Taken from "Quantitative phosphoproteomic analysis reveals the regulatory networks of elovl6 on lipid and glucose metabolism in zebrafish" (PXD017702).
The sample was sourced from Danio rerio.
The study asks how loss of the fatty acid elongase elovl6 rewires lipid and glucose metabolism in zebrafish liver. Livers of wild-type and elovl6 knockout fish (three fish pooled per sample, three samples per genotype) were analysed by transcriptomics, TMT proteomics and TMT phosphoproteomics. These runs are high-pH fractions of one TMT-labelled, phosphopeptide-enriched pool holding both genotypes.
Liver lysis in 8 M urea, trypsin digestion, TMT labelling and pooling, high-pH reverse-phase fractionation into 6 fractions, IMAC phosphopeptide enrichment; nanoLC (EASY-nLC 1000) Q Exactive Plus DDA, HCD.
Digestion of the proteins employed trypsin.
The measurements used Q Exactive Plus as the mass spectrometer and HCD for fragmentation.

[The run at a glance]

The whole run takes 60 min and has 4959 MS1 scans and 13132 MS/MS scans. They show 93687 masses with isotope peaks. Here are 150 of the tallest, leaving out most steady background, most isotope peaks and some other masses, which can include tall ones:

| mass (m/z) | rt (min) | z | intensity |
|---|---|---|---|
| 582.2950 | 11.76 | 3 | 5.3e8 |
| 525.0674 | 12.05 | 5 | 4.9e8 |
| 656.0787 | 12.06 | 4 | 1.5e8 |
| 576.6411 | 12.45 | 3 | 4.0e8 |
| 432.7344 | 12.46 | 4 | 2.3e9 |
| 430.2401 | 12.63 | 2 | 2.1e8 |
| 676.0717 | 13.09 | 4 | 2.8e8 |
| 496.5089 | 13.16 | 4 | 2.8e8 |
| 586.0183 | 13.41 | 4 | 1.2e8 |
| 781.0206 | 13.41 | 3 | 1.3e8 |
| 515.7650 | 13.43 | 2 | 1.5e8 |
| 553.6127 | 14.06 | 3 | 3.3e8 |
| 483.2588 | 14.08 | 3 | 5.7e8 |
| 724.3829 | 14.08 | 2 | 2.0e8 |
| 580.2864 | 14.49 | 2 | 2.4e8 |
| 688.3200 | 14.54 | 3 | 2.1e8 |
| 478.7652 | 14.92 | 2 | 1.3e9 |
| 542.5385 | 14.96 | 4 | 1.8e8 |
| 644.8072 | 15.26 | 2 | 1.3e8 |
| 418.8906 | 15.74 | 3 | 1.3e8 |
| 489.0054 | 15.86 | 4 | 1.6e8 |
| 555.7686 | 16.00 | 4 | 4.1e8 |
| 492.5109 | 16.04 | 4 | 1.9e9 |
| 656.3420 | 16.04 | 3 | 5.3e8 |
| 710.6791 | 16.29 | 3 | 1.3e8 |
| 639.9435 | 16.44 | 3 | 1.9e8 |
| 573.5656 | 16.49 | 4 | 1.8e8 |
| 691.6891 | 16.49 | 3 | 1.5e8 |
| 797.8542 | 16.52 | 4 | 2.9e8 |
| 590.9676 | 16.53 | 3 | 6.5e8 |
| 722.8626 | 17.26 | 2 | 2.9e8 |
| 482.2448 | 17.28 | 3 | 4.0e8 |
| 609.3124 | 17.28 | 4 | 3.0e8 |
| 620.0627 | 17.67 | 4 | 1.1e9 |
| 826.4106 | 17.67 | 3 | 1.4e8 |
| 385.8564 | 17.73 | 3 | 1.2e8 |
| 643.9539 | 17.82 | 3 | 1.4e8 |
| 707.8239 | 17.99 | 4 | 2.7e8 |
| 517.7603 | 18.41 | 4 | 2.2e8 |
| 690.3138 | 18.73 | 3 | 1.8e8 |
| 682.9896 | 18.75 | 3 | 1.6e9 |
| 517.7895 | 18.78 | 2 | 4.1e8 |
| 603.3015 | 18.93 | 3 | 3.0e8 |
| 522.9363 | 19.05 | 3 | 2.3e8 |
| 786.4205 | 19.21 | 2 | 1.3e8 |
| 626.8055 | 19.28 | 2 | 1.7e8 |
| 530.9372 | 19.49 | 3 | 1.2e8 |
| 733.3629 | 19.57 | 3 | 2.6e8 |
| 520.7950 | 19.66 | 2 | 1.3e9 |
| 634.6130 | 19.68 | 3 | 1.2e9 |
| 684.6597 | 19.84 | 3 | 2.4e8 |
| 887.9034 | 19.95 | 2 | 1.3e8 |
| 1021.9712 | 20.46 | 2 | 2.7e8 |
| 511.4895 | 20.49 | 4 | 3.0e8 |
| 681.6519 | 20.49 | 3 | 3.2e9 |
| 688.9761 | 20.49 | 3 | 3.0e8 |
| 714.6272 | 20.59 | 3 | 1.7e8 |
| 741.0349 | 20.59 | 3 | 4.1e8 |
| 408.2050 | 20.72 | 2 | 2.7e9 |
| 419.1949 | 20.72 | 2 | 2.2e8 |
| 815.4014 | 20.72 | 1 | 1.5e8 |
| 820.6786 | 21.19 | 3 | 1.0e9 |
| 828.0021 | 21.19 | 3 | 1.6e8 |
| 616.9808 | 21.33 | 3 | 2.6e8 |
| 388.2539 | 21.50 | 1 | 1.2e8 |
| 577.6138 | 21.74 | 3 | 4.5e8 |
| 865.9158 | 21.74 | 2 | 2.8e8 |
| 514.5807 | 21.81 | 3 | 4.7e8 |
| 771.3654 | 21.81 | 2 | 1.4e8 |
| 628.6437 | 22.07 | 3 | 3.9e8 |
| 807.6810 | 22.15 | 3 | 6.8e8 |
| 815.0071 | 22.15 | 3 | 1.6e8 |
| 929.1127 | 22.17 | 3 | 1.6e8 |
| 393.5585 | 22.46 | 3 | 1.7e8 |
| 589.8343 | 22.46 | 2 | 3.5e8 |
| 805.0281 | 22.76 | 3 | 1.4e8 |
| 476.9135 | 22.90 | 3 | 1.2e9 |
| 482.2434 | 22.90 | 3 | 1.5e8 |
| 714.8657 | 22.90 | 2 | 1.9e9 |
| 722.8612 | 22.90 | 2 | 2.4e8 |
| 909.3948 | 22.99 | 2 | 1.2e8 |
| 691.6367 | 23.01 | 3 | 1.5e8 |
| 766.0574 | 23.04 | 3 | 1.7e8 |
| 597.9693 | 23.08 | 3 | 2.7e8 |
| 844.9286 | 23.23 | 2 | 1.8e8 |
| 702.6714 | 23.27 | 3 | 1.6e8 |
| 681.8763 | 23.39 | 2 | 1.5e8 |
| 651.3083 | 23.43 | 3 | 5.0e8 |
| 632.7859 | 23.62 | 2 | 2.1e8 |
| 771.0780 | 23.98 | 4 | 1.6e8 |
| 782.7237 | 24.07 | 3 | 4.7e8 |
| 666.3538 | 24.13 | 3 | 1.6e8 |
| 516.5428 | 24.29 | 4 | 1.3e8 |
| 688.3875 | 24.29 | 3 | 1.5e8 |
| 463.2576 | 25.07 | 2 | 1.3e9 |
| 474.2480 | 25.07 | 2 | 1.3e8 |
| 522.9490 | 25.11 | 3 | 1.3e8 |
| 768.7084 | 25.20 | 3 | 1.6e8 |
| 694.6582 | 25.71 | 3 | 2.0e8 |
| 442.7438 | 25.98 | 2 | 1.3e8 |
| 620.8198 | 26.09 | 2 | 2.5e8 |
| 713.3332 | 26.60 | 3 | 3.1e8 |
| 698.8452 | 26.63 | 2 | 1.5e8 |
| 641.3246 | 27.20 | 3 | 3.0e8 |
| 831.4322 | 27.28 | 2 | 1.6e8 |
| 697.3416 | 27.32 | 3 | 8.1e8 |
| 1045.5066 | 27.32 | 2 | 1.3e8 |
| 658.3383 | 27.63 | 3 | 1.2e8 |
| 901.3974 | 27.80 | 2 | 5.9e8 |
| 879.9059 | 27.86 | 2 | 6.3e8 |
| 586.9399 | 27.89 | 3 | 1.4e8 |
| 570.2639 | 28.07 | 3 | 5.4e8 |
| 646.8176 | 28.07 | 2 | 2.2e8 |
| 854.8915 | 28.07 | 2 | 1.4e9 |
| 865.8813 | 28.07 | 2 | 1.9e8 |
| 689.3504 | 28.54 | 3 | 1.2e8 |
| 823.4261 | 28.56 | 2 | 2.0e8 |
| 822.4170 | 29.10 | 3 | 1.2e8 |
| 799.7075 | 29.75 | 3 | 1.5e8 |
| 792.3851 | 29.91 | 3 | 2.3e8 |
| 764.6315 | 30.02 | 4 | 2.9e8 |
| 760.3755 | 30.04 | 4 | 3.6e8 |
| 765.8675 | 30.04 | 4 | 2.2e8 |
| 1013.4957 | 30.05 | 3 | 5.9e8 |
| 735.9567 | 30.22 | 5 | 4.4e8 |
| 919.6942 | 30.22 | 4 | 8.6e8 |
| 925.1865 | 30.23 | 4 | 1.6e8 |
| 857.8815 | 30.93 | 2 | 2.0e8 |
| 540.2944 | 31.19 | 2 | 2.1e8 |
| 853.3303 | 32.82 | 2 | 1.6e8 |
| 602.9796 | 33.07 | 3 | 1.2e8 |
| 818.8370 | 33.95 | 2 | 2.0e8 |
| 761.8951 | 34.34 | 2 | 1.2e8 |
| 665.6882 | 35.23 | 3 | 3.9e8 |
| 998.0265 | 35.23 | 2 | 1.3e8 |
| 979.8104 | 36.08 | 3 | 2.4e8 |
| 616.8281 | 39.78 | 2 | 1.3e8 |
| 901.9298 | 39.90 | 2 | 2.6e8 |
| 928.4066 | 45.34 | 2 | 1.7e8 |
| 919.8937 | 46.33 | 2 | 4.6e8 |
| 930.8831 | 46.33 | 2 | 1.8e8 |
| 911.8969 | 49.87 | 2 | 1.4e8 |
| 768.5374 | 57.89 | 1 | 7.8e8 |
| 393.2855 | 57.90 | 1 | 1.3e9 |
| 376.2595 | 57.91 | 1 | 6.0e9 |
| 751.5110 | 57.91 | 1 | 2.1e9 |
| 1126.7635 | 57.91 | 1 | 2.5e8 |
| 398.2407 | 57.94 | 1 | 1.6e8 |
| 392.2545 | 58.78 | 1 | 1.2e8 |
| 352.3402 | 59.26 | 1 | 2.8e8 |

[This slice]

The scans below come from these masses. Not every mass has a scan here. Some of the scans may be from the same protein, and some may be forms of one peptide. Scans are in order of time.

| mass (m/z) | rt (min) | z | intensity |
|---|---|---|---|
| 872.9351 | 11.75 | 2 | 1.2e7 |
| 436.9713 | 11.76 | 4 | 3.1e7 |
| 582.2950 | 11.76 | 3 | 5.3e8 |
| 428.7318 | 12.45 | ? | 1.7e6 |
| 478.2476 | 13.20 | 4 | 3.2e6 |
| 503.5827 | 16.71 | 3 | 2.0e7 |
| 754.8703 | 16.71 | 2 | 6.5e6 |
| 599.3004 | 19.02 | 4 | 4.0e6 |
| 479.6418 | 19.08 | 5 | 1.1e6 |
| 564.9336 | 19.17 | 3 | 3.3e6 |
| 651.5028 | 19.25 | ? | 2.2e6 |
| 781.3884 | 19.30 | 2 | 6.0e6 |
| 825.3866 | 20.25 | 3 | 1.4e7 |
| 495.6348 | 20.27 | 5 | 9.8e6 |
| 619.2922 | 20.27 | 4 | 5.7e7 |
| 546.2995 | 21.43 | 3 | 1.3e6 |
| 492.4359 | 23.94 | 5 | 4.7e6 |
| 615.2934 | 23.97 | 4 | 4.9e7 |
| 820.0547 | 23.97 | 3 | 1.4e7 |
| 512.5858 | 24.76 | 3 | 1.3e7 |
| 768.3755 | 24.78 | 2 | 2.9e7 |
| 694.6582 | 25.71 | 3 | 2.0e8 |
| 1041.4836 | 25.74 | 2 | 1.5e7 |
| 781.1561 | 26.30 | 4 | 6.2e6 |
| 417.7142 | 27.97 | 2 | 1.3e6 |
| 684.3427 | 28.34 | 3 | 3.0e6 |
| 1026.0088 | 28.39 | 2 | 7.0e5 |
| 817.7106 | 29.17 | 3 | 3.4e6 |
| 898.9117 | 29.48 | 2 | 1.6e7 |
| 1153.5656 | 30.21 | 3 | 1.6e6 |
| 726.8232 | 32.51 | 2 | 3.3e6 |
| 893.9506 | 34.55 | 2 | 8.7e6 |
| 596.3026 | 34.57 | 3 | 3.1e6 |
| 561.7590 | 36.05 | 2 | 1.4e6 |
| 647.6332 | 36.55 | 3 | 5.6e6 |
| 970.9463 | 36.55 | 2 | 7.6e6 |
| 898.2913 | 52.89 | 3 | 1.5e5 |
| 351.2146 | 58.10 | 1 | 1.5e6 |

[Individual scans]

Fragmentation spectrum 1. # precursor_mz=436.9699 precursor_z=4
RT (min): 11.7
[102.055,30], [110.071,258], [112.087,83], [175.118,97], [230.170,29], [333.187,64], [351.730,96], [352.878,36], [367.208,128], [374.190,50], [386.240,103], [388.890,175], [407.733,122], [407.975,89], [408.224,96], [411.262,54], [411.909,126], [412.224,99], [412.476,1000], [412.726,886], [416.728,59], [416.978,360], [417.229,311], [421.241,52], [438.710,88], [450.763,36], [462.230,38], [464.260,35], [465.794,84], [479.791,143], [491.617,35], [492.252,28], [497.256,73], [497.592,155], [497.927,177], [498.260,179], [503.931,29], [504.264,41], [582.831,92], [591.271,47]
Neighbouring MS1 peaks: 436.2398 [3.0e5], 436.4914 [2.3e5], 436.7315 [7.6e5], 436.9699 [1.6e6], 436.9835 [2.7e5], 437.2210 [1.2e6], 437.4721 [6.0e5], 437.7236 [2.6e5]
Peak assignments:
102.055  immonium E
112.087  immonium R-NH3
175.118  y1
230.170  whole tag
333.187  y3
351.730  b2(2+)
374.190  y6(2+)
386.240  b3-H3PO4(2+)
412.476  precursor-H3PO4(4+)
412.726  precursor-H3PO4(4+)+i
438.710  y7(2+)
450.763  b4-H3PO4(2+)
462.230  y4
591.271  y5
Peptide call: (tmt)-K(tmt)DS(ph)EREEASR
Estimated probability: 99%
Source protein: Ankyrin-3 isoform X15 (ank3b, A0AC58GWZ0)

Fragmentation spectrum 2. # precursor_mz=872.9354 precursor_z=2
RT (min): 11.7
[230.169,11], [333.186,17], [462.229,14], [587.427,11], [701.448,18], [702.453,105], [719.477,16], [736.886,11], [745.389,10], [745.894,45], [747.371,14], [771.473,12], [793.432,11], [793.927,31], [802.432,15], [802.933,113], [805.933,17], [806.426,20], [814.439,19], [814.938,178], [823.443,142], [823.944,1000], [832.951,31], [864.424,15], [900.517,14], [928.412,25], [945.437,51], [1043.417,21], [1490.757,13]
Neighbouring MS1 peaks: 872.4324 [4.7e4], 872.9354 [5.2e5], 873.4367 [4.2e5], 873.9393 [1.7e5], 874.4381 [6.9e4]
Peak assignments:
230.169  whole tag
333.186  y3
462.229  y4
587.427  b1
702.453  b2
736.886  b9-H3PO4(2+)
747.371  y6
771.473  b3-H3PO4
823.944  precursor-H3PO4(2+)
864.424  precursor-NH3(2+)
900.517  b4-H3PO4
945.437  y8-H3PO4
1043.417  y8
Peptide call: (tmt)-K(tmt)DS(ph)EREEASR
Estimated probability: 99%
Source protein: Ankyrin-3 isoform X15 (ank3b, A0AC58GWZ0)

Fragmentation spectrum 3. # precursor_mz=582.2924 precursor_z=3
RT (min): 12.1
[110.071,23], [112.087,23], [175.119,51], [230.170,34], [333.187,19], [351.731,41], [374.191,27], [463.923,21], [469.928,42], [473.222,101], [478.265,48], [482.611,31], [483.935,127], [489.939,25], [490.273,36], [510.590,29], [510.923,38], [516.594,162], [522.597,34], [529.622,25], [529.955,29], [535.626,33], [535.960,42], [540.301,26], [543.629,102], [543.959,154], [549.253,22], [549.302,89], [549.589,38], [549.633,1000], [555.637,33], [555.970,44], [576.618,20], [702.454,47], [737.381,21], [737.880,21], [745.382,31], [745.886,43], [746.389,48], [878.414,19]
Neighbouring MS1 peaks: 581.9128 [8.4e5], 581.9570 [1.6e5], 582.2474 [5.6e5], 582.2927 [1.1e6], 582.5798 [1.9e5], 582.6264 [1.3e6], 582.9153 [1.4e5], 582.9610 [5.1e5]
Same neutral mass as scan 1, in a different charge state and at about the same time. Shared peaks include that scan's b2(2+), y1, y3 and y6(2+).
Peak assignments:
112.087  immonium R-NH3
175.119  y1
230.170  whole tag
333.187  y3
351.731  b2(2+)
374.191  y6(2+)
473.222  y8-H3PO4(2+)
549.633  precursor-H3PO4(3+)
576.618  precursor-NH3(3+)
702.454  b2
Peptide call: (tmt)-K(tmt)DS(ph)EREEASR
Estimated probability: 90%
Source protein: Ankyrin-3 isoform X15 (ank3b, A0AC58GWZ0)

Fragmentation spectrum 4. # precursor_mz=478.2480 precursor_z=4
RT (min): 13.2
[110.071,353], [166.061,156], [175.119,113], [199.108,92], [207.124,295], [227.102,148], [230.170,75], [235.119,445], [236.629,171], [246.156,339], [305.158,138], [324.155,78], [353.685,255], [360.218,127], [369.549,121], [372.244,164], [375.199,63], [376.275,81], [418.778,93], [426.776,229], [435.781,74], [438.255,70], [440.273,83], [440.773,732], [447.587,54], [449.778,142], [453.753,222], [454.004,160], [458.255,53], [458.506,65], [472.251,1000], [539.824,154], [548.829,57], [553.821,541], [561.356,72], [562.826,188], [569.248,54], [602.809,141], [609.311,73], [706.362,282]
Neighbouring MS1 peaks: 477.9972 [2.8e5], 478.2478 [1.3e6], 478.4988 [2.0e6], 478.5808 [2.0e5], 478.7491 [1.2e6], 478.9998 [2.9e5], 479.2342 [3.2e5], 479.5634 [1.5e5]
Peak assignments:
110.071  immonium H
175.119  y1
199.108  int PE-CO
207.124  int HP-CO
227.102  int PE
230.170  whole tag
235.119  int HP
236.629  y4(2+)
246.156  y2
305.158  y5(2+)
324.155  int PEP
353.685  y6(2+)
372.244  b3-H3PO4(2+)
375.199  y3
440.773  b4-H3PO4(2+)
453.753  precursor-H3PO4(4+)
454.004  precursor-H3PO4(4+)+i
472.251  y4
553.821  b6-H3PO4(2+)
602.809  b6(2+)
609.311  y5
706.362  y6
Peptide call: (tmt)-SK(tmt)S(ph)HPEPHPEAR
Estimated probability: 55%
Other contenders: (tmt)-S(ph)K(tmt)SHPEPHPEAR (prob. 40%)
The peaks do not settle the modification site.
Source protein: Biorientation of chromosomes in cell division protein 1-like 1 isoform X1 (bod1l1, A0A8M3B8C2)

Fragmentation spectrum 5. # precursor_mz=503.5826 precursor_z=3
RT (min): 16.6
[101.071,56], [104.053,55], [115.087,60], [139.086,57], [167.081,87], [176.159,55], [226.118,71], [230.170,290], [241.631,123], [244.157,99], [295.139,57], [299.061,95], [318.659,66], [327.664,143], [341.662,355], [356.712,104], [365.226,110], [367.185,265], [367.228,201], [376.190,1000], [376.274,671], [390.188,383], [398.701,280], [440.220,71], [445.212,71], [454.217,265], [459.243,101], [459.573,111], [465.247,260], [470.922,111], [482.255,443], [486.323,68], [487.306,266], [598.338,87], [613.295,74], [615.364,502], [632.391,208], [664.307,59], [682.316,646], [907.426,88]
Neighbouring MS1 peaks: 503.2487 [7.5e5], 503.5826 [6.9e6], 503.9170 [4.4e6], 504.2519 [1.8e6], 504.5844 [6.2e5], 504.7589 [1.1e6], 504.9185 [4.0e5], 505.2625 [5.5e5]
Peak assignments:
101.071  immonium Q
104.053  immonium M
226.118  int PQ
230.170  whole tag
241.631  b2(2+)
244.157  y2-NH3(2+)
341.662  b4-H3PO4(2+)
356.712  y4-NH3(2+)
365.226  y4(2+)
367.228  b1
376.274  y1
390.188  b5-H3PO4(2+)
454.217  b6-H3PO4(2+)
470.922  precursor-H3PO4(3+)
482.255  b2
486.323  y2-H2O
487.306  y2-NH3
613.295  b3
615.364  y3-NH3
632.391  y3
682.316  b4-H3PO4
907.426  b6-H3PO4
Peptide call: (tmt)-HDMS(ph)PQQK(tmt)
Estimated probability: 99%
Source protein: Serrate RNA effector molecule homolog (srrt, Q66I22)

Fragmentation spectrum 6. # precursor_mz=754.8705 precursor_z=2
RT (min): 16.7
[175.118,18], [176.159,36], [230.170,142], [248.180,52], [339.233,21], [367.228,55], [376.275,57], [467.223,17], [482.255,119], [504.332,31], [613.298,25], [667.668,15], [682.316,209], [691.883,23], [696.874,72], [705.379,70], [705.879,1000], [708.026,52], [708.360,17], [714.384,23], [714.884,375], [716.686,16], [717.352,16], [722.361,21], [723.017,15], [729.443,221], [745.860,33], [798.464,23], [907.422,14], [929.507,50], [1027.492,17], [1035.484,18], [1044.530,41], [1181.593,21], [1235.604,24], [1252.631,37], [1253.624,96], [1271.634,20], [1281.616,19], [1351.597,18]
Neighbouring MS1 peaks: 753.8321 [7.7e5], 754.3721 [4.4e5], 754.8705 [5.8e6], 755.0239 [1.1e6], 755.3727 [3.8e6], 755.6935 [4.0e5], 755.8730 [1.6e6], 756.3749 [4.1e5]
Same neutral mass as scan 5, at another charge and at about the same time. The peaks in common include scan 5's b1, b2, b3 and y1.
Peak assignments:
230.170  whole tag
339.233  a1
367.228  b1
376.275  y1
482.255  b2
504.332  y2
613.298  b3
682.316  b4-H3PO4
705.879  precursor-H3PO4(2+)
729.443  y4
745.860  precursor-H2O(2+)
798.464  y5-H3PO4
907.422  b6-H3PO4
929.507  y6-H3PO4
1035.484  b7-H3PO4
1044.530  y7-H3PO4
Peptide call: (tmt)-HDMS(ph)PQQK(tmt)
Estimated probability: 99%
Source protein: Serrate RNA effector molecule homolog (srrt, Q66I22)

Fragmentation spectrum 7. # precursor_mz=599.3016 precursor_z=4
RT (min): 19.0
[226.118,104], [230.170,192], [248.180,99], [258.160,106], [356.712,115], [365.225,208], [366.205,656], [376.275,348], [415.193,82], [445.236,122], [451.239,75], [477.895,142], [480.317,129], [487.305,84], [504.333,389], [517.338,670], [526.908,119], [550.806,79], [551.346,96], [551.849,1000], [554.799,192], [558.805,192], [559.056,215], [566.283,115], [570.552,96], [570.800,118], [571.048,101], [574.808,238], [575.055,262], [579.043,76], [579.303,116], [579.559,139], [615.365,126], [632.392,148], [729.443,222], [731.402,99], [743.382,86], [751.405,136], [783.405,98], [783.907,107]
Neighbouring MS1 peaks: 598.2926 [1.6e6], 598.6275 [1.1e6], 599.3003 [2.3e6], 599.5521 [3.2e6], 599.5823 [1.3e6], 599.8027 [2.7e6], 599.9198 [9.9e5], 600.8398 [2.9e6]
Compared with scan 6, the neutral mass is about 885.45 Da heavier. Recurring here: scan 6's y1, y2 and y4.
Peak assignments:
226.118  int PQ
230.170  whole tag
258.160  b2(2+)
356.712  y4-NH3(2+)
365.225  y4(2+)
366.205  b4-H3PO4(2+)
376.275  y1
415.193  b4(2+)
477.895  b9(3+)
487.305  y2-NH3
504.333  y2
526.908  b10(3+)
574.808  precursor-H3PO4(4+)
575.055  precursor-H3PO4(4+)+i
615.365  y3-NH3
632.392  y3
729.443  y4
731.402  b4-H3PO4
751.405  y11-CH4SO(2+)
783.405  y11(2+)
783.907  y11(2+)+i
Peptide call: (tmt)-ERFS(ph)PPRHDM(ox)SPQQK(tmt)
Estimated probability: 99%
Source protein: Serrate RNA effector molecule homolog (srrt, Q66I22)

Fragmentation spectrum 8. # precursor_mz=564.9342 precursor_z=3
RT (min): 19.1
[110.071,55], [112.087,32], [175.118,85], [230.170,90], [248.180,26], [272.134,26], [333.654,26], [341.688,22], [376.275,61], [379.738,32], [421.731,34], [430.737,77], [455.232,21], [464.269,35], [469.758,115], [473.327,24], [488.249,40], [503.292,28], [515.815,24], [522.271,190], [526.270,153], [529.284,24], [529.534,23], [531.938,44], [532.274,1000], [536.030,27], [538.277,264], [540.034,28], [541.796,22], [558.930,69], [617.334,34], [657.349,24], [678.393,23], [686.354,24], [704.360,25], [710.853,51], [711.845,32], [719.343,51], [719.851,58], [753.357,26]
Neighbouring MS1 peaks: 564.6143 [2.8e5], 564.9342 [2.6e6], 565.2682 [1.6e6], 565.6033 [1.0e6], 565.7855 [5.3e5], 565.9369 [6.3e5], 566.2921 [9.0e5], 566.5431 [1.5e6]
Peak assignments:
112.087  immonium R-NH3
175.118  y1
230.170  whole tag
272.134  y2-NH3
421.731  y7-H3PO4(2+)
455.232  b6(2+)
464.269  b2
503.292  y4
532.274  precursor-H3PO4(3+)
558.930  precursor-H2O(3+)
617.334  y5
686.354  y6-H3PO4
710.853  b11-H3PO4(2+)
753.357  b5
Peptide call: (tmt)-SFSSDRS(ph)NTLNR
Estimated probability: 60%
Other contenders: (tmt)-SFSS(ph)DRSNTLNR (prob. 20%); (tmt)-SFS(ph)SDRSNTLNR (prob. 15%)
The peaks do not settle the modification site.
Source protein: Ankyrin-3 isoform X15 (ank3b, A0AC58GWZ0)

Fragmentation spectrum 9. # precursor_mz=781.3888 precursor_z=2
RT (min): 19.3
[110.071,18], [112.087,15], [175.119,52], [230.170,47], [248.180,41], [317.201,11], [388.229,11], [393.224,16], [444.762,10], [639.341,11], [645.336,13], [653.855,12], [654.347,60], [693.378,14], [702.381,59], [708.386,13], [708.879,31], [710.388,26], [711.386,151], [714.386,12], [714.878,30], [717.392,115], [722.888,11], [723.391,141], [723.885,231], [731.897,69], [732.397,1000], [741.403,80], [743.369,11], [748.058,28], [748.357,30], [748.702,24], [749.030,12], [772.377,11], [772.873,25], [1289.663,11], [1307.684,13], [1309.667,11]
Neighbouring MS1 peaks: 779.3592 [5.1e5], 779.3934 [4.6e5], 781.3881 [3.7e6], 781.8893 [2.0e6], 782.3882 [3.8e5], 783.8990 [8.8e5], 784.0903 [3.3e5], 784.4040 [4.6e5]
Peak assignments:
112.087  immonium R-NH3
175.119  y1
230.170  whole tag
317.201  b1
393.224  y3
645.336  b10-H3PO4(2+)
723.391  y6
732.397  precursor-H3PO4(2+)
741.403  b5-H3PO4
772.377  precursor-H2O(2+)
772.873  precursor-NH3(2+)
1289.663  b10-H3PO4
Peptide call: (tmt)-SNT(ph)LNRSSFAR
Estimated probability: 35%
Other contenders: (tmt)-SNTLNRSS(ph)FAR (prob. 25%); (tmt)-SNTLNRS(ph)SFAR (prob. 20%); (tmt)-S(ph)NTLNRSSFAR (prob. 5%)
The peaks do not settle the modification site.
Source protein: Ankyrin-3 isoform X15 (ank3b, A0AC58GWZ0)

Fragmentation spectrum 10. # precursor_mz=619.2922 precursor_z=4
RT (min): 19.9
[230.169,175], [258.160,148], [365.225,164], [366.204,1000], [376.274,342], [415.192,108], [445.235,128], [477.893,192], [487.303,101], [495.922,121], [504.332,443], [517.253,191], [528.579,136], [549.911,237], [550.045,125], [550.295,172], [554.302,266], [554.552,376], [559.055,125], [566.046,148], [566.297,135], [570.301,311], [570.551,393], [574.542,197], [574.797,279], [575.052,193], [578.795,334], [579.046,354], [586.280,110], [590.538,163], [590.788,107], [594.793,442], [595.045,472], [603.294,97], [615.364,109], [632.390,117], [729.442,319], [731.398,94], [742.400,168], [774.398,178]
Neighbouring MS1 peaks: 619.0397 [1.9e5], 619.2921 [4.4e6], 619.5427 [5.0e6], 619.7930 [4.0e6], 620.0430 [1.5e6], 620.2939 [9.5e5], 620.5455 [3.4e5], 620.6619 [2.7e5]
Compared with scan 7, the neutral mass is about 79.96 Da heavier. The peaks in common include scan 7's b2(2+), b4(2+), b9(3+), y1, y2, y3, y4 and y4(2+).
Peak assignments:
230.169  whole tag
258.160  b2(2+)
365.225  y4(2+)
366.204  b4-H3PO4(2+)
376.274  y1
415.192  b4(2+)
477.893  b9(3+)
487.303  y2-NH3
504.332  y2
594.793  precursor-H3PO4(4+)
595.045  precursor-H3PO4(4+)+i
603.294  int PPRHD
615.364  y3-NH3
632.390  y3
729.442  y4
731.398  b4-H3PO4
774.398  y11-H3PO4(2+)
Peptide call: (tmt)-ERFS(ph)PPRHDM(ox)S(ph)PQQK(tmt)
Estimated probability: 99%
Source protein: Serrate RNA effector molecule homolog (srrt, Q66I22)

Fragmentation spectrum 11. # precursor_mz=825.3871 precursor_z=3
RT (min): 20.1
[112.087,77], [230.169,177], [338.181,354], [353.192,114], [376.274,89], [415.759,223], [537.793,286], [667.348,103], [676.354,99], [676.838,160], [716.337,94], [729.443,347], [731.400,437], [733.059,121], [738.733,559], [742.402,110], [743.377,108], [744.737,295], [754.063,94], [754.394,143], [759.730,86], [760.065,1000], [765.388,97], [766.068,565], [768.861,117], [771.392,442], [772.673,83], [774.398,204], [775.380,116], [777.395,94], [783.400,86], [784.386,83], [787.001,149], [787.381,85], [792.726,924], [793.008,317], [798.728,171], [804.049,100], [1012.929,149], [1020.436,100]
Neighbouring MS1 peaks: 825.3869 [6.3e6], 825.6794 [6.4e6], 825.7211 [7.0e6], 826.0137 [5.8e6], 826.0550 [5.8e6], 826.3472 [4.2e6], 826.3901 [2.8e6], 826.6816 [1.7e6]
Peak assignments:
112.087  immonium R-NH3
230.169  whole tag
376.274  y1
667.348  b9-H3PO4(2+)
716.337  b9(2+)
729.443  y4
731.400  b4-H3PO4
774.398  y11-H3PO4(2+)
792.726  precursor-H3PO4(3+)
804.049  precursor-CH4SO(3+)
Peptide call: (tmt)-ERFS(ph)PPRHDM(ox)S(ph)PQQK(tmt)
Estimated probability: 90%
Source protein: Serrate RNA effector molecule homolog (srrt, Q66I22)

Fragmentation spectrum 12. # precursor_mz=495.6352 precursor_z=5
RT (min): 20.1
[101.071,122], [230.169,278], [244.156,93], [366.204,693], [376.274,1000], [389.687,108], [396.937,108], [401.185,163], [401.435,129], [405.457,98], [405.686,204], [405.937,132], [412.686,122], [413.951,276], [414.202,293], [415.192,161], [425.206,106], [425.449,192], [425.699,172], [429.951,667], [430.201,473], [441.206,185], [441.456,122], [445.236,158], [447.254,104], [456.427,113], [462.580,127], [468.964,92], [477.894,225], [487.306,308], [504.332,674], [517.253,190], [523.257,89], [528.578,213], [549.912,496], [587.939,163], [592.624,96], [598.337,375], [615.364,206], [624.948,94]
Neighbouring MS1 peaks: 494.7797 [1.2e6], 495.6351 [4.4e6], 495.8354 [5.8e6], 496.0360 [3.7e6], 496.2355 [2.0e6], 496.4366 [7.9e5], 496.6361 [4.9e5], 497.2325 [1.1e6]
Same neutral mass as scan 10, in a different charge state and at about the same time. Recurring here: that scan's b4(2+), b9(3+), y1 and y2.
Peak assignments:
101.071  immonium Q
230.169  whole tag
244.156  y2-NH3(2+)
366.204  b4-H3PO4(2+)
376.274  y1
415.192  b4(2+)
477.894  b9(3+)
487.306  y2-NH3
504.332  y2
615.364  y3-NH3
Peptide call: (tmt)-ERFS(ph)PPRHDM(ox)S(ph)PQQK(tmt)
Estimated probability: 90%
Source protein: Serrate RNA effector molecule homolog (srrt, Q66I22)

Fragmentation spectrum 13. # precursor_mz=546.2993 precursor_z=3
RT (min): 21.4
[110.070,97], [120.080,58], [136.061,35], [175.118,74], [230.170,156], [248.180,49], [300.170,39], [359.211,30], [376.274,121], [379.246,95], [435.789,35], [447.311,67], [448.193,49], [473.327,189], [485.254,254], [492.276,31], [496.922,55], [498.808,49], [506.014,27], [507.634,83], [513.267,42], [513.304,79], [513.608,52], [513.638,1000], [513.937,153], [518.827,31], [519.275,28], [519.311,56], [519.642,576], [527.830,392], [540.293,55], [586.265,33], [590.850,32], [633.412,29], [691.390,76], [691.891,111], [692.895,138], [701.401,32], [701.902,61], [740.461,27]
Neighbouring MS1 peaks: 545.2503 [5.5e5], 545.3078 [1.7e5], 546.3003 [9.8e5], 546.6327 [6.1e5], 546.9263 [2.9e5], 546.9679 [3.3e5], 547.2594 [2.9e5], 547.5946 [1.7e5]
Peak assignments: -
Peptide call: no peptide assigned

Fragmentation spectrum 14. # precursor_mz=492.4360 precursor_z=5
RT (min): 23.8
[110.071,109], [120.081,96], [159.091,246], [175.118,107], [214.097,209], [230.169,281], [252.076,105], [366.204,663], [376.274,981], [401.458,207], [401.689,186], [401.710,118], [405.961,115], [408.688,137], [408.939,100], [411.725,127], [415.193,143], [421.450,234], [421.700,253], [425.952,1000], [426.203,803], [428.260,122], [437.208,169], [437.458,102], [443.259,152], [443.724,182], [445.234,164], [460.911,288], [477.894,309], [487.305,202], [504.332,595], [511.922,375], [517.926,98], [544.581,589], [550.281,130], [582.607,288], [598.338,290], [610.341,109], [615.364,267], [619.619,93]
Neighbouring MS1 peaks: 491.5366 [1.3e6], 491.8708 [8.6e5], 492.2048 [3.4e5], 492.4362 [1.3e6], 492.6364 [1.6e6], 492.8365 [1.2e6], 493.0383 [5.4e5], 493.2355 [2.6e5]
Compared with scan 12, the neutral mass is about 16.00 Da lighter. The peaks in common include scan 12's b4(2+), b9(3+), y1 and y2.
Peak assignments:
110.071  immonium H
120.081  immonium F
230.169  whole tag
366.204  b4-H3PO4(2+)
376.274  y1
415.193  b4(2+)
477.894  b9(3+)
487.305  y2-NH3
504.332  y2
615.364  y3-NH3
Peptide call: (tmt)-ERFS(ph)PPRHDMS(ph)PQQK(tmt)
Estimated probability: 90%
Source protein: Serrate RNA effector molecule homolog (srrt, Q66I22)

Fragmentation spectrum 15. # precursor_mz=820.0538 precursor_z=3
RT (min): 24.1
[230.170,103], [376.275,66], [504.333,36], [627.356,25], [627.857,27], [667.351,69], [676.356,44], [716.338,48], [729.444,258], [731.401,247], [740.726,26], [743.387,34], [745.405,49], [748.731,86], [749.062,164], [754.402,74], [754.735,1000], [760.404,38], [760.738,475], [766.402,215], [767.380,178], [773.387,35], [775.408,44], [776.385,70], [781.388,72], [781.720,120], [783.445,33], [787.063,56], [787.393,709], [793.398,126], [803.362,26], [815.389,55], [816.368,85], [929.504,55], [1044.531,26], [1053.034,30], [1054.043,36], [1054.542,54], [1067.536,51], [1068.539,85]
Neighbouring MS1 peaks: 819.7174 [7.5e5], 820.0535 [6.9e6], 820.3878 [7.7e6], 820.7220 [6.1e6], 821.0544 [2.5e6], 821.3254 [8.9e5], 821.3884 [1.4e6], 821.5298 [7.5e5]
Against scan 11, the neutral mass is about 16.00 Da lighter. Recurring here: scan 11's b9(2+), y1 and y4.
Peak assignments:
230.170  whole tag
376.275  y1
504.333  y2
667.351  b9-H3PO4(2+)
716.338  b9(2+)
729.444  y4
731.401  b4-H3PO4
766.402  y11-H3PO4(2+)
787.393  precursor-H3PO4(3+)
815.389  y11(2+)
816.368  b11-H3PO4(2+)
929.504  y6-H3PO4
1044.531  y7-H3PO4
Peptide call: (tmt)-ERFS(ph)PPRHDMS(ph)PQQK(tmt)
Estimated probability: 90%
Source protein: Serrate RNA effector molecule homolog (srrt, Q66I22)

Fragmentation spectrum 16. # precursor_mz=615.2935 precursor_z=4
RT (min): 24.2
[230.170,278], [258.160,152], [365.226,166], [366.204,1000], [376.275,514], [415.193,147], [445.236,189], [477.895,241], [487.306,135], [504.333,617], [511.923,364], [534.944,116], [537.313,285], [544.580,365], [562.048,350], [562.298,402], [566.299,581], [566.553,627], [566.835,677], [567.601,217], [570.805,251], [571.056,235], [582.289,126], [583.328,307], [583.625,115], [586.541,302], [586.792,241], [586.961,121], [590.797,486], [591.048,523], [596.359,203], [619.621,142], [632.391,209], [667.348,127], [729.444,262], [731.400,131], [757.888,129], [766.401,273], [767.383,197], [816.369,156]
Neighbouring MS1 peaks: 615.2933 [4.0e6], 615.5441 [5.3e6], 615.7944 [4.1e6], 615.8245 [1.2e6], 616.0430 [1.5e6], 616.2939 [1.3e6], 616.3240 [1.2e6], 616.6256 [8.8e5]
The same neutral mass as scan 14, at another charge and at about the same time. The peaks in common include scan 14's b4(2+), b9(3+), y1 and y2.
Peak assignments:
230.170  whole tag
258.160  b2(2+)
365.226  y4(2+)
366.204  b4-H3PO4(2+)
376.275  y1
415.193  b4(2+)
477.895  b9(3+)
487.306  y2-NH3
504.333  y2
590.797  precursor-H3PO4(4+)
591.048  precursor-H3PO4(4+)+i
632.391  y3
667.348  b9-H3PO4(2+)
729.444  y4
731.400  b4-H3PO4
766.401  y11-H3PO4(2+)
816.369  b11-H3PO4(2+)
Peptide call: (tmt)-ERFS(ph)PPRHDMS(ph)PQQK(tmt)
Estimated probability: 99%
Source protein: Serrate RNA effector molecule homolog (srrt, Q66I22)

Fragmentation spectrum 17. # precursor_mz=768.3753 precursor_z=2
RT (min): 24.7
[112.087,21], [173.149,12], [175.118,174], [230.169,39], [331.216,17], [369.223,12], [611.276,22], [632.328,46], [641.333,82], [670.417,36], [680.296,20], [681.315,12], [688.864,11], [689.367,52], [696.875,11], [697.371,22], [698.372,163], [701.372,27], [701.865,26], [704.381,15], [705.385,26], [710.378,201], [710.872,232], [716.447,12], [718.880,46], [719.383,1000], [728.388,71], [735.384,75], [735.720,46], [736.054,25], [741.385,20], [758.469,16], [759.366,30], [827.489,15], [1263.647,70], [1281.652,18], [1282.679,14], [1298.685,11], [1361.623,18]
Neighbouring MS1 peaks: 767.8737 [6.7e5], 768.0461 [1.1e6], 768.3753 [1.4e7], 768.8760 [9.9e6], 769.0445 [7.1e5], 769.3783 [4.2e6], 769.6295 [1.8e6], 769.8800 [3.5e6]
Peak assignments:
112.087  immonium R-NH3
175.118  y1
230.169  whole tag
331.216  b1
611.276  y5
632.328  b10-H3PO4(2+)
680.296  y6-H3PO4
681.315  b10(2+)
719.383  precursor-H3PO4(2+)
758.469  b5
759.366  precursor-H2O(2+)
827.489  b6-H3PO4
1263.647  b10-H3PO4
1361.623  b10
Peptide call: (tmt)-TASLRS(ph)FSSDR
Estimated probability: 85%
Other contenders: something else (prob. 15%)
Source protein: Ankyrin-3 isoform X15 (ank3b, A0AC58GWZ0)

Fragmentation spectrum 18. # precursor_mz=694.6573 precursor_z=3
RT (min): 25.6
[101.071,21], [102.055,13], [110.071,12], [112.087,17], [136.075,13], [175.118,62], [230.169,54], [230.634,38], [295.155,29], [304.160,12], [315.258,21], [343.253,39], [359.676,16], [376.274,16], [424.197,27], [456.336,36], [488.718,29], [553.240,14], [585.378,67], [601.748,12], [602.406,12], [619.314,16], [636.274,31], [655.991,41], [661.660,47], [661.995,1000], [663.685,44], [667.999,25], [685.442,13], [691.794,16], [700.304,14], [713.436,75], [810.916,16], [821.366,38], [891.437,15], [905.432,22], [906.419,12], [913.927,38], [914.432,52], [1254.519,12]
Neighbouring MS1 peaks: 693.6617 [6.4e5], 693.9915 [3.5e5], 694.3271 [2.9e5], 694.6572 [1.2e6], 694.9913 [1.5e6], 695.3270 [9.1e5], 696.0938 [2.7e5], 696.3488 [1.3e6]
Peak assignments:
101.071  immonium Q
102.055  immonium E
112.087  immonium R-NH3
175.118  y1
230.169  whole tag
230.634  y3(2+)
295.155  y4(2+)
304.160  y2
315.258  a1
343.253  b1
359.676  y5(2+)
424.197  y6(2+)
456.336  b2
488.718  y7(2+)
553.240  y8(2+)
585.378  b3
636.274  y10-H3PO4(2+)
661.995  precursor-H3PO4(3+)
685.442  a4
700.304  y11-H3PO4(2+)
713.436  b4
821.366  y13-H3PO4(2+)
905.432  b13-H3PO4(2+)
Peptide call: (tmt)-ILEQPS(ph)EEEEERER
Estimated probability: 99%
Source protein: Serrate RNA effector molecule homolog (srrt, Q66I22)

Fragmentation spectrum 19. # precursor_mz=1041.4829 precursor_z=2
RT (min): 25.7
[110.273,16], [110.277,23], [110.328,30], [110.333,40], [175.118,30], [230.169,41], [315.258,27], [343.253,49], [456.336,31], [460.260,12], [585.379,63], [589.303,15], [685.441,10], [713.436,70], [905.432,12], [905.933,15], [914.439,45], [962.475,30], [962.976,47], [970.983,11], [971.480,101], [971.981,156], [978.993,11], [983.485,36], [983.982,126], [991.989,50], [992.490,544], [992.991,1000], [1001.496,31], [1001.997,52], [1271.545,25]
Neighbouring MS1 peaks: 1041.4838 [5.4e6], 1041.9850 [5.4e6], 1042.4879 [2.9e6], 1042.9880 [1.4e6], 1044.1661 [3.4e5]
The same neutral mass as scan 18, at another charge and at about the same time. Recurring here: scan 18's b1, b2, b3, b4 and y1.
Peak assignments:
175.118  y1
230.169  whole tag
315.258  a1
343.253  b1
456.336  b2
460.260  y3
585.379  b3
589.303  y4
685.441  a4
713.436  b4
905.432  b13-H3PO4(2+)
905.933  b13-H3PO4(2+)+i
992.490  precursor-H3PO4(2+)
992.991  precursor-H3PO4(2+)+i
1271.545  y10-H3PO4
Peptide call: (tmt)-ILEQPS(ph)EEEEERER
Estimated probability: 99%
Source protein: Serrate RNA effector molecule homolog (srrt, Q66I22)

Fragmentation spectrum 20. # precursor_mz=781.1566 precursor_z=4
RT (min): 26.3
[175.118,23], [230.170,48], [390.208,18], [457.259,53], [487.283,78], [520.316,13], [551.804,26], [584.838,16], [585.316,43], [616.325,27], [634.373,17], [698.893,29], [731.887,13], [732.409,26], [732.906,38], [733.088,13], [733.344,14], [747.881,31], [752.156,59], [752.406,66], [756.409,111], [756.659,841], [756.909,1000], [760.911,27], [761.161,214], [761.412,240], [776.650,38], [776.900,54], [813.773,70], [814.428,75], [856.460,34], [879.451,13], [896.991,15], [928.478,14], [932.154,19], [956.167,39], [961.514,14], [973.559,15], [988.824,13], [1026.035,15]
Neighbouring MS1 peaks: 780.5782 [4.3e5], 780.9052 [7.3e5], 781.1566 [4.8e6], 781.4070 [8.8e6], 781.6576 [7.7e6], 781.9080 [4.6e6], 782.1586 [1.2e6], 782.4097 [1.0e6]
Peak assignments:
175.118  y1
230.170  whole tag
390.208  y3
457.259  b3-H3PO4
487.283  y6(2+)
520.316  b6-H3PO4(2+)
551.804  y7(2+)
584.838  b7-H3PO4(2+)
585.316  b4-H3PO4
616.325  y8(2+)
634.373  b8-H3PO4(2+)
698.893  b9-H3PO4(2+)
747.881  b9(2+)
756.659  precursor-H3PO4(4+)
756.909  precursor-H3PO4(4+)+i
776.650  precursor-H2O(4+)
776.900  precursor-NH3(4+)
813.773  y17(3+)
814.428  y12(2+)
856.460  y18(3+)
896.991  b13-H3PO4(2+)
928.478  y14(2+)
961.514  b14-H3PO4(2+)
973.559  y6
1026.035  b15-H3PO4(2+)
Peptide call: (tmt)-S(ph)ASQPK(tmt)EVEPAVEEEPK(tmt)EQSR
Estimated probability: 50%
Other contenders: (tmt)-SAS(ph)QPK(tmt)EVEPAVEEEPK(tmt)EQSR (prob. 50%)
The peaks do not settle the modification site.
Source protein: Biorientation of chromosomes in cell division protein 1-like 1 isoform X1 (bod1l1, A0A8M3B8C2)

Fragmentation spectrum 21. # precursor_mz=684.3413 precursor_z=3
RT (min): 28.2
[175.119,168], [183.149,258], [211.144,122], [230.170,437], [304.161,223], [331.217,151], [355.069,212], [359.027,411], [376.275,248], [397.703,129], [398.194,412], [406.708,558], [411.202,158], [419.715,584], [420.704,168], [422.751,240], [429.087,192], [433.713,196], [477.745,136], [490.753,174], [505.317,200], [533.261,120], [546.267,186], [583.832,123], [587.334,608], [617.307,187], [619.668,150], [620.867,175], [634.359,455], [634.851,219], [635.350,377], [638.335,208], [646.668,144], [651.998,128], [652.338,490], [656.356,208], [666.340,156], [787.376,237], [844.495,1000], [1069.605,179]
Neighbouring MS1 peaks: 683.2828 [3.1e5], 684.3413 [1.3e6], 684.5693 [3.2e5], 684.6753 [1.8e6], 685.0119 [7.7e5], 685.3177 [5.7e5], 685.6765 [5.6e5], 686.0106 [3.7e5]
Peak assignments:
230.170  whole tag
376.275  y1
422.751  y5(2+)
505.317  y2
583.832  y8(2+)
617.307  b4
634.359  y3
787.376  b6-H3PO4
844.495  y5
1069.605  y7
Peptide call: (tmt)-ASDNTS(ph)PPQPIEEK(tmt)
Estimated probability: 80%
Other contenders: (tmt)-ASDNT(ph)SPPQPIEEK(tmt) (prob. 20%)
The peaks do not settle the modification site.
Source protein: Zinc finger CCCH-type containing 7Ba (zc3h7ba, A0A8M3AXP6)

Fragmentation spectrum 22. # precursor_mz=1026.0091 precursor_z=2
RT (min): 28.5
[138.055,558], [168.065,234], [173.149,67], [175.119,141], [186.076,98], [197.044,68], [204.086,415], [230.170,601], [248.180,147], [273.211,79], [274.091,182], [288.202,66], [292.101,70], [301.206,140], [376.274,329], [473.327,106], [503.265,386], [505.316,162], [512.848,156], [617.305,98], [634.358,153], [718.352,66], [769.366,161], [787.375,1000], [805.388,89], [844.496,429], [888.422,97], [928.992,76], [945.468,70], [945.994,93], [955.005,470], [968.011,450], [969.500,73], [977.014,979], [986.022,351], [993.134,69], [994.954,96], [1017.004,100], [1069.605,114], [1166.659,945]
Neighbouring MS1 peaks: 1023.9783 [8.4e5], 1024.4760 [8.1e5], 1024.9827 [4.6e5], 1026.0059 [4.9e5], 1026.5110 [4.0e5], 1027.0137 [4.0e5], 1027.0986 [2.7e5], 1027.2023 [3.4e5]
Peak assignments:
230.170  whole tag
273.211  a1
301.206  b1
376.274  y1
503.265  b3
505.316  y2
617.305  b4
634.358  y3
718.352  b5
787.375  b6-H3PO4
844.496  y5
977.014  precursor-H3PO4(2+)
1017.004  precursor-H2O(2+)
1069.605  y7
1166.659  y8
Peptide call: (tmt)-ASDNTS(ph)PPQPIEEK(tmt)
Estimated probability: 98%
Source protein: Zinc finger CCCH-type containing 7Ba (zc3h7ba, A0A8M3AXP6)

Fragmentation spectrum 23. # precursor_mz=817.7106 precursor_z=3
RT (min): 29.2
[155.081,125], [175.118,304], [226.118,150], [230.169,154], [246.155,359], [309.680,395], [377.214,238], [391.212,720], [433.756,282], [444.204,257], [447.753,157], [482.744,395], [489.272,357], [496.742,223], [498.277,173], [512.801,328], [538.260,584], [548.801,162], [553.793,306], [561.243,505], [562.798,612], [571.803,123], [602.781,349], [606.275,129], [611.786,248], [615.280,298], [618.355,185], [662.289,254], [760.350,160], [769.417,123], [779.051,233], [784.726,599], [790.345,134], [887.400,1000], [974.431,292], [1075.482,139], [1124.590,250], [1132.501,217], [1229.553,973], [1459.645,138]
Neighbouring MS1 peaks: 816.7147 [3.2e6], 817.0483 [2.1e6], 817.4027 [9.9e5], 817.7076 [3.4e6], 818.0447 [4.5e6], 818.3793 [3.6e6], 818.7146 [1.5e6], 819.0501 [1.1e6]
Peak assignments:
155.081  int PG
175.118  y1
226.118  int PQ
230.169  whole tag
309.680  b3-H3PO4(2+)
391.212  b4-H3PO4(2+)
444.204  y7(2+)
447.753  b5-H3PO4(2+)
496.742  b5(2+)
498.277  b6-H3PO4(2+)
538.260  b6-H2O(2+)
561.243  y4
562.798  b7-H3PO4(2+)
602.781  b7-H2O(2+)
606.275  y11-H2O(2+)
611.786  b7(2+)
615.280  y11(2+)
618.355  b3-H3PO4
662.289  y5
790.345  y6
887.400  y7
974.431  y8
1075.482  y9
1124.590  b7-H3PO4
1132.501  y10
1229.553  y11
1459.645  y13
Peptide call: (tmt)-RYS(ph)YLTEPGTSPQTPC(cam)ER
Estimated probability: 99%
Source protein: Ankyrin-3 isoform X15 (ank3b, A0AC58GWZ0)

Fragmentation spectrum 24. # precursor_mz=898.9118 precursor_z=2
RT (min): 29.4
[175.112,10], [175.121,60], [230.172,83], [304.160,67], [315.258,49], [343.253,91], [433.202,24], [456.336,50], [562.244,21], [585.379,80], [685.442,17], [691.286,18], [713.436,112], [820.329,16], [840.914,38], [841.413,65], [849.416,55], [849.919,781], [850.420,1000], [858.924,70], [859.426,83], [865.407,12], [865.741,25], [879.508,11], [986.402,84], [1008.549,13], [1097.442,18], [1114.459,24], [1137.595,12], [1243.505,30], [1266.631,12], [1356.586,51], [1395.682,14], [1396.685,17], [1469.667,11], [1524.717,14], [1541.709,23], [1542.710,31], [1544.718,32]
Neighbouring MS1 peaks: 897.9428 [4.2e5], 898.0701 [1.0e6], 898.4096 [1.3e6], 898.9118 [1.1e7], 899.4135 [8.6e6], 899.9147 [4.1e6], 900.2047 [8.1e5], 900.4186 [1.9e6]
Against scan 18, this peptide measures about 285.14 Da lighter. Shared peaks include scan 18's b1, b2, b3, b4, y1 and y2.
Peak assignments:
175.121  y1
304.160  y2
315.258  a1
343.253  b1
433.202  y3
456.336  b2
562.244  y4
585.379  b3
685.442  a4
691.286  y5
713.436  b4
820.329  y6
849.919  precursor-H3PO4(2+)
850.420  precursor-H3PO4(2+)+i
879.508  b6-H3PO4
986.402  y8-H3PO4
1008.549  b7-H3PO4
1114.459  y9-H3PO4
1137.595  b8-H3PO4
1243.505  y10-H3PO4
1266.631  b9-H3PO4
1356.586  y11-H3PO4
1395.682  b10-H3PO4
1396.685  b10-H3PO4+i
1524.717  b11-H3PO4
Peptide call: (tmt)-ILEQPS(ph)EEEEER
Estimated probability: 99%
Source protein: Serrate RNA effector molecule homolog (srrt, Q66I22)

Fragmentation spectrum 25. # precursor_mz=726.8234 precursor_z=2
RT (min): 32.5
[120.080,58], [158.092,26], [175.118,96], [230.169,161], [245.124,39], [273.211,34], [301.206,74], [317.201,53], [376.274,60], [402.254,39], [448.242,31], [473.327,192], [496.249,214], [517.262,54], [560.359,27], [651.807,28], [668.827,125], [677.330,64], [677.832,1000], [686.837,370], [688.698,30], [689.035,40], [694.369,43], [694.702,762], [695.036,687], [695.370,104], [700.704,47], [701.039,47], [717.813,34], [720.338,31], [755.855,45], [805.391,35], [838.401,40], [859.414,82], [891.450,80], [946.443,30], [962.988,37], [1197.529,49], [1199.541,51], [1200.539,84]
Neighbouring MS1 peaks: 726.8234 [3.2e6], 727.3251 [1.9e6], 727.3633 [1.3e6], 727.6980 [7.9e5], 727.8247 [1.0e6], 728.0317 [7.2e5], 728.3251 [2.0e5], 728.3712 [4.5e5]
Peak assignments:
120.080  immonium F
158.092  y1-NH3
175.118  y1
230.169  whole tag
245.124  y2-NH3
317.201  b1
448.242  b2
496.249  y4
517.262  b3-H3PO4
677.832  precursor-H3PO4(2+)
717.813  precursor-H2O(2+)
838.401  y7
859.414  b6-H3PO4
946.443  b7-H3PO4
Peptide call: (tmt)-SMS(ph)LNDSFSR
Estimated probability: 99%
Source protein: mRNA decay activator protein ZFP36 (zgc:162730, A5D6V0)

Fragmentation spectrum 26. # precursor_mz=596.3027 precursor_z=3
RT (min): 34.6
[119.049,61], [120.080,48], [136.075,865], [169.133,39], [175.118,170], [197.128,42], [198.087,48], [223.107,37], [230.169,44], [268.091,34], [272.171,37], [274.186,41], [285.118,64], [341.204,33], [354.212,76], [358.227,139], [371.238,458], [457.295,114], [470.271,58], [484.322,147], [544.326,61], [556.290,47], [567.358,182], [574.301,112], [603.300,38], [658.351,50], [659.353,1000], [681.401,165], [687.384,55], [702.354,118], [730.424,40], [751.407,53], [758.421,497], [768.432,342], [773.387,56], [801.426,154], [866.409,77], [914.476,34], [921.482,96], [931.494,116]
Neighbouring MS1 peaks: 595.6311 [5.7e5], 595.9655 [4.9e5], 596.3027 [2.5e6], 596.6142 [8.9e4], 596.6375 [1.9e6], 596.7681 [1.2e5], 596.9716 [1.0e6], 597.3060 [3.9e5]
Peak assignments:
136.075  immonium Y
169.133  int PV-CO
175.118  y1
197.128  int PV
230.169  whole tag
274.186  y2
341.204  y6-H3PO4(2+)
354.212  y3-NH3
358.227  b1
371.238  y3
457.295  b2
484.322  y4
544.326  b3
567.358  y5-H3PO4
659.353  b4
681.401  y6-H3PO4
730.424  a5
758.421  b5
768.432  y7-H3PO4
866.409  y7
921.482  b6
931.494  y8-H3PO4
Peptide call: (tmt)-QVSDVYSNT(ph)LPVR
Estimated probability: 99%
Source protein: BAR/IMD domain-containing adapter protein 2 (baiap2a, A0A8M2BAV5)

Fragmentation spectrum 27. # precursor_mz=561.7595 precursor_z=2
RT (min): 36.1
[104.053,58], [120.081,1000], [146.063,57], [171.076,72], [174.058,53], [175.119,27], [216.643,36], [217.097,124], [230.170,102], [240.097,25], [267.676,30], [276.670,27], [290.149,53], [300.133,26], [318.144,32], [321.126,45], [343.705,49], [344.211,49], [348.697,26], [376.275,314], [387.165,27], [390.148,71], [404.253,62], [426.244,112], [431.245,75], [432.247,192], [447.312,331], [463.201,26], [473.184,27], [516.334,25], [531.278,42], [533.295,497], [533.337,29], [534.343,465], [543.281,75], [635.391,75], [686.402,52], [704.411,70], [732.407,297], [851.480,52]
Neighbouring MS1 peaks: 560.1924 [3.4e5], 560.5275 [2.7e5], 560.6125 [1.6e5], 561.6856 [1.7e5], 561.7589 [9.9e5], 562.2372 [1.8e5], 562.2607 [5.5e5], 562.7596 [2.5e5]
Peak assignments:
104.053  immonium M
120.081  immonium F
146.063  a1
174.058  b1
230.170  whole tag
321.126  b2
376.275  y1
390.148  b3-H3PO4
426.244  y6-H3PO4(2+)
447.312  y2
516.334  y3-H2O
534.343  y3
635.391  y4
704.411  y5-H3PO4
851.480  y6-H3PO4
Peptide call: (ac)-MFS(ph)TSAK(tmt)
Estimated probability: 99%
Source protein: Small ribosomal subunit protein eS7 (rps7, P62084)

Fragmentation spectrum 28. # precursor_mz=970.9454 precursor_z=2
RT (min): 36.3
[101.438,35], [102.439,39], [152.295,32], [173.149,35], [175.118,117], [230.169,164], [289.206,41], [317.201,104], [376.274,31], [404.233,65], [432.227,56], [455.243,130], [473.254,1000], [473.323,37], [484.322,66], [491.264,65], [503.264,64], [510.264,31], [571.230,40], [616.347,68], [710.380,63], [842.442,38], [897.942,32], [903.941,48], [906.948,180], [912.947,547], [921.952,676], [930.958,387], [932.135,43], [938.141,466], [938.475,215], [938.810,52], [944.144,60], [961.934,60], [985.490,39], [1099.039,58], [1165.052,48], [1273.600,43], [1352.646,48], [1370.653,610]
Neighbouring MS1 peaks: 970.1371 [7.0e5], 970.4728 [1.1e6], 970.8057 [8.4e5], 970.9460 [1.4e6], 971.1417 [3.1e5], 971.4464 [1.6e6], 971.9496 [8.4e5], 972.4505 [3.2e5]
Peak assignments:
175.118  y1
230.169  whole tag
289.206  a1
317.201  b1
404.233  b2
473.254  b3-H3PO4
510.264  y4
571.230  b3
710.380  y6
921.952  precursor-H3PO4(2+)
961.934  precursor-H2O(2+)
1273.600  y11
1352.646  y12-H2O
1370.653  y12
Peptide call: (tmt)-SSS(ph)PPSSYESLSFTR
Estimated probability: 99%
Source protein: mRNA decay activator protein ZFP36 (zgc:162730, A5D6V0)

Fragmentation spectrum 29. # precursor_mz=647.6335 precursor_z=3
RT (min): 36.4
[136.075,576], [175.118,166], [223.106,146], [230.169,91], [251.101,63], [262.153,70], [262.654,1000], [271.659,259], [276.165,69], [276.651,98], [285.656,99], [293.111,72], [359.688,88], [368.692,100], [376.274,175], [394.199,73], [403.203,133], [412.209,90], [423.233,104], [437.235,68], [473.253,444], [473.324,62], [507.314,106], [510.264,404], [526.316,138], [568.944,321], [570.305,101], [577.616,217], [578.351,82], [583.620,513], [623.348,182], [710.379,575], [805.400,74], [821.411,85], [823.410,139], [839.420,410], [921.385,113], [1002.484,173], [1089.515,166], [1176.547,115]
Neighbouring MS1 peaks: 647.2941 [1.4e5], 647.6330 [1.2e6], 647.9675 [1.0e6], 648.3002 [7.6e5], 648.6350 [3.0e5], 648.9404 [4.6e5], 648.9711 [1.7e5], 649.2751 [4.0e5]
The same neutral mass as scan 28, at another charge and at about the same time. The peaks in common include that scan's y1, y4 and y6.
Peak assignments:
136.075  immonium Y
175.118  y1
223.106  int SY-CO
230.169  whole tag
251.101  int SY
276.165  y2
293.111  int YE
423.233  y3
473.253  b3-H3PO4
510.264  y4
570.305  b4-H3PO4
623.348  y5
710.379  y6
821.411  y7-H2O
839.420  y7
921.385  b7-H2O
1002.484  y8
1089.515  y9
1176.547  y10
Peptide call: (tmt)-SSS(ph)PPSSYESLSFTR
Estimated probability: 60%
Other contenders: (tmt)-SS(ph)SPPSSYESLSFTR (prob. 25%); (tmt)-S(ph)SSPPSSYESLSFTR (prob. 10%)
The peaks do not settle the modification site.
Source protein: mRNA decay activator protein ZFP36 (zgc:162730, A5D6V0)

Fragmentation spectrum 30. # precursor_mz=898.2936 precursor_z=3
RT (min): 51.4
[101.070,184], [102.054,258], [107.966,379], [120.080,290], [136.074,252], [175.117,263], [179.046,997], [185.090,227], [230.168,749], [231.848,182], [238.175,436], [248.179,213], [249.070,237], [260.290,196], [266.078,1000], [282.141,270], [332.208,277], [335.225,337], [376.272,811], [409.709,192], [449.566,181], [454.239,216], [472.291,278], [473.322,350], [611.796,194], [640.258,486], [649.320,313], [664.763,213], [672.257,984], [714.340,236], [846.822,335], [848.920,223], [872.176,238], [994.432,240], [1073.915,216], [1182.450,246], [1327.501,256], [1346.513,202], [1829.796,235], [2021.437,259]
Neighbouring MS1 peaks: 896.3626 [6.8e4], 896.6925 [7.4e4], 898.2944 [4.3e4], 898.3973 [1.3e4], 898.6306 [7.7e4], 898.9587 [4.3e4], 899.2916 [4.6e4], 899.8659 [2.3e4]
Peak assignments: -
Peptide call: unidentified

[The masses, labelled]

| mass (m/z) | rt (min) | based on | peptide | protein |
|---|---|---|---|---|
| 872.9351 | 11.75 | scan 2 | (tmt)-K(tmt)DS(ph)EREEASR | ank3b |
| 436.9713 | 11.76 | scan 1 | (tmt)-K(tmt)DS(ph)EREEASR | ank3b |
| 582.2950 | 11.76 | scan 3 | (tmt)-K(tmt)DS(ph)EREEASR | ank3b |
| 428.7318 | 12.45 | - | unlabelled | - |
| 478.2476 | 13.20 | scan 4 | (tmt)-SK(tmt)S(ph)HPEPHPEAR (site uncertain) | bod1l1 |
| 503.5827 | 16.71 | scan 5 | (tmt)-HDMS(ph)PQQK(tmt) | srrt |
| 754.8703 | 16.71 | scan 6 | (tmt)-HDMS(ph)PQQK(tmt) | srrt |
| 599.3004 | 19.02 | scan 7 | (tmt)-ERFS(ph)PPRHDM(ox)SPQQK(tmt) | srrt |
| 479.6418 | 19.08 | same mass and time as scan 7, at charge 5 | (tmt)-ERFS(ph)PPRHDM(ox)SPQQK(tmt) | srrt |
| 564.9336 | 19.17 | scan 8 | (tmt)-SFSSDRS(ph)NTLNR (site uncertain) | ank3b |
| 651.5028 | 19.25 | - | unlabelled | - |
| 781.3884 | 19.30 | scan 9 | (tmt)-SNT(ph)LNRSSFAR (site uncertain) | ank3b |
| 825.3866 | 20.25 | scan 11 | (tmt)-ERFS(ph)PPRHDM(ox)S(ph)PQQK(tmt) | srrt |
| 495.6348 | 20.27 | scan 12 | (tmt)-ERFS(ph)PPRHDM(ox)S(ph)PQQK(tmt) | srrt |
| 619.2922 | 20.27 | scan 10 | (tmt)-ERFS(ph)PPRHDM(ox)S(ph)PQQK(tmt) | srrt |
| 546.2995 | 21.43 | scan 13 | unlabelled | - |
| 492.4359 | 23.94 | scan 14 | (tmt)-ERFS(ph)PPRHDMS(ph)PQQK(tmt) | srrt |
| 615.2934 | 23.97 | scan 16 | (tmt)-ERFS(ph)PPRHDMS(ph)PQQK(tmt) | srrt |
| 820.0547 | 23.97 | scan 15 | (tmt)-ERFS(ph)PPRHDMS(ph)PQQK(tmt) | srrt |
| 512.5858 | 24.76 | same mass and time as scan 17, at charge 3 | (tmt)-TASLRS(ph)FSSDR | ank3b |
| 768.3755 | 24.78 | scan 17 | (tmt)-TASLRS(ph)FSSDR | ank3b |
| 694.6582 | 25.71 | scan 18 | (tmt)-ILEQPS(ph)EEEEERER | srrt |
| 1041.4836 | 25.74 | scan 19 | (tmt)-ILEQPS(ph)EEEEERER | srrt |
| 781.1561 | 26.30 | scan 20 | (tmt)-S(ph)ASQPK(tmt)EVEPAVEEEPK(tmt)EQSR (site uncertain) | bod1l1 |
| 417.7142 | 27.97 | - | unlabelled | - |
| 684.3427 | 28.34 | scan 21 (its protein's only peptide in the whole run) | (tmt)-ASDNTS(ph)PPQPIEEK(tmt) (site uncertain) | zc3h7ba (rests on one peptide) |
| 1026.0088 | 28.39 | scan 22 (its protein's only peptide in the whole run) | (tmt)-ASDNTS(ph)PPQPIEEK(tmt) | zc3h7ba (rests on one peptide) |
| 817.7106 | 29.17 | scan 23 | (tmt)-RYS(ph)YLTEPGTSPQTPC(cam)ER | ank3b |
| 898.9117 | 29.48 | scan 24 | (tmt)-ILEQPS(ph)EEEEER | srrt |
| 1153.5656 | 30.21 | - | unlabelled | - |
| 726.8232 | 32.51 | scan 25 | (tmt)-SMS(ph)LNDSFSR | mRNA decay activator protein ZFP36 (A5D6V0) |
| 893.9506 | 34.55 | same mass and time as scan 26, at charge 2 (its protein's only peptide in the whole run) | (tmt)-QVSDVYSNT(ph)LPVR | baiap2a (rests on one peptide) |
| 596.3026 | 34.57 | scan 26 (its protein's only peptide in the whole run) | (tmt)-QVSDVYSNT(ph)LPVR | baiap2a (rests on one peptide) |
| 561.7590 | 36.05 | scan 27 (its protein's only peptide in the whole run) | (ac)-MFS(ph)TSAK(tmt) | rps7 (rests on one peptide) |
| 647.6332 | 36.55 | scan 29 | (tmt)-SSS(ph)PPSSYESLSFTR (site uncertain) | mRNA decay activator protein ZFP36 (A5D6V0) |
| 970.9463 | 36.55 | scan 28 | (tmt)-SSS(ph)PPSSYESLSFTR | mRNA decay activator protein ZFP36 (A5D6V0) |
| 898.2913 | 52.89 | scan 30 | unlabelled | - |
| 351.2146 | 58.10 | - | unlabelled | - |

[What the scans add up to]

- Scans 1, 2, 3, 8, 9, 17 and 23: 5 peptides of Ankyrin-3 isoform X15 (ank3b, A0AC58GWZ0). These scans cover residues 917-938, 1485-1502 and 1881-1890 of its 2035 residues.
- Scans 4 and 20: 2 peptides of Biorientation of chromosomes in cell division protein 1-like 1 isoform X1 (bod1l1, A0A8M3B8C2). These scans cover residues 650-661 and 1527-1547 of its 1732 residues.
- Scans 5, 6, 7, 10, 11, 12, 14, 15, 16, 18, 19 and 24: 4 peptides of Serrate RNA effector molecule homolog (srrt, Q66I22). These scans cover residues 68-82 and 271-284 of its 896 residues.
- Scans 25, 28 and 29: 2 peptides of mRNA decay activator protein ZFP36 (zgc:162730, A5D6V0). These scans cover residues 81-90 and 201-215 of its 336 residues.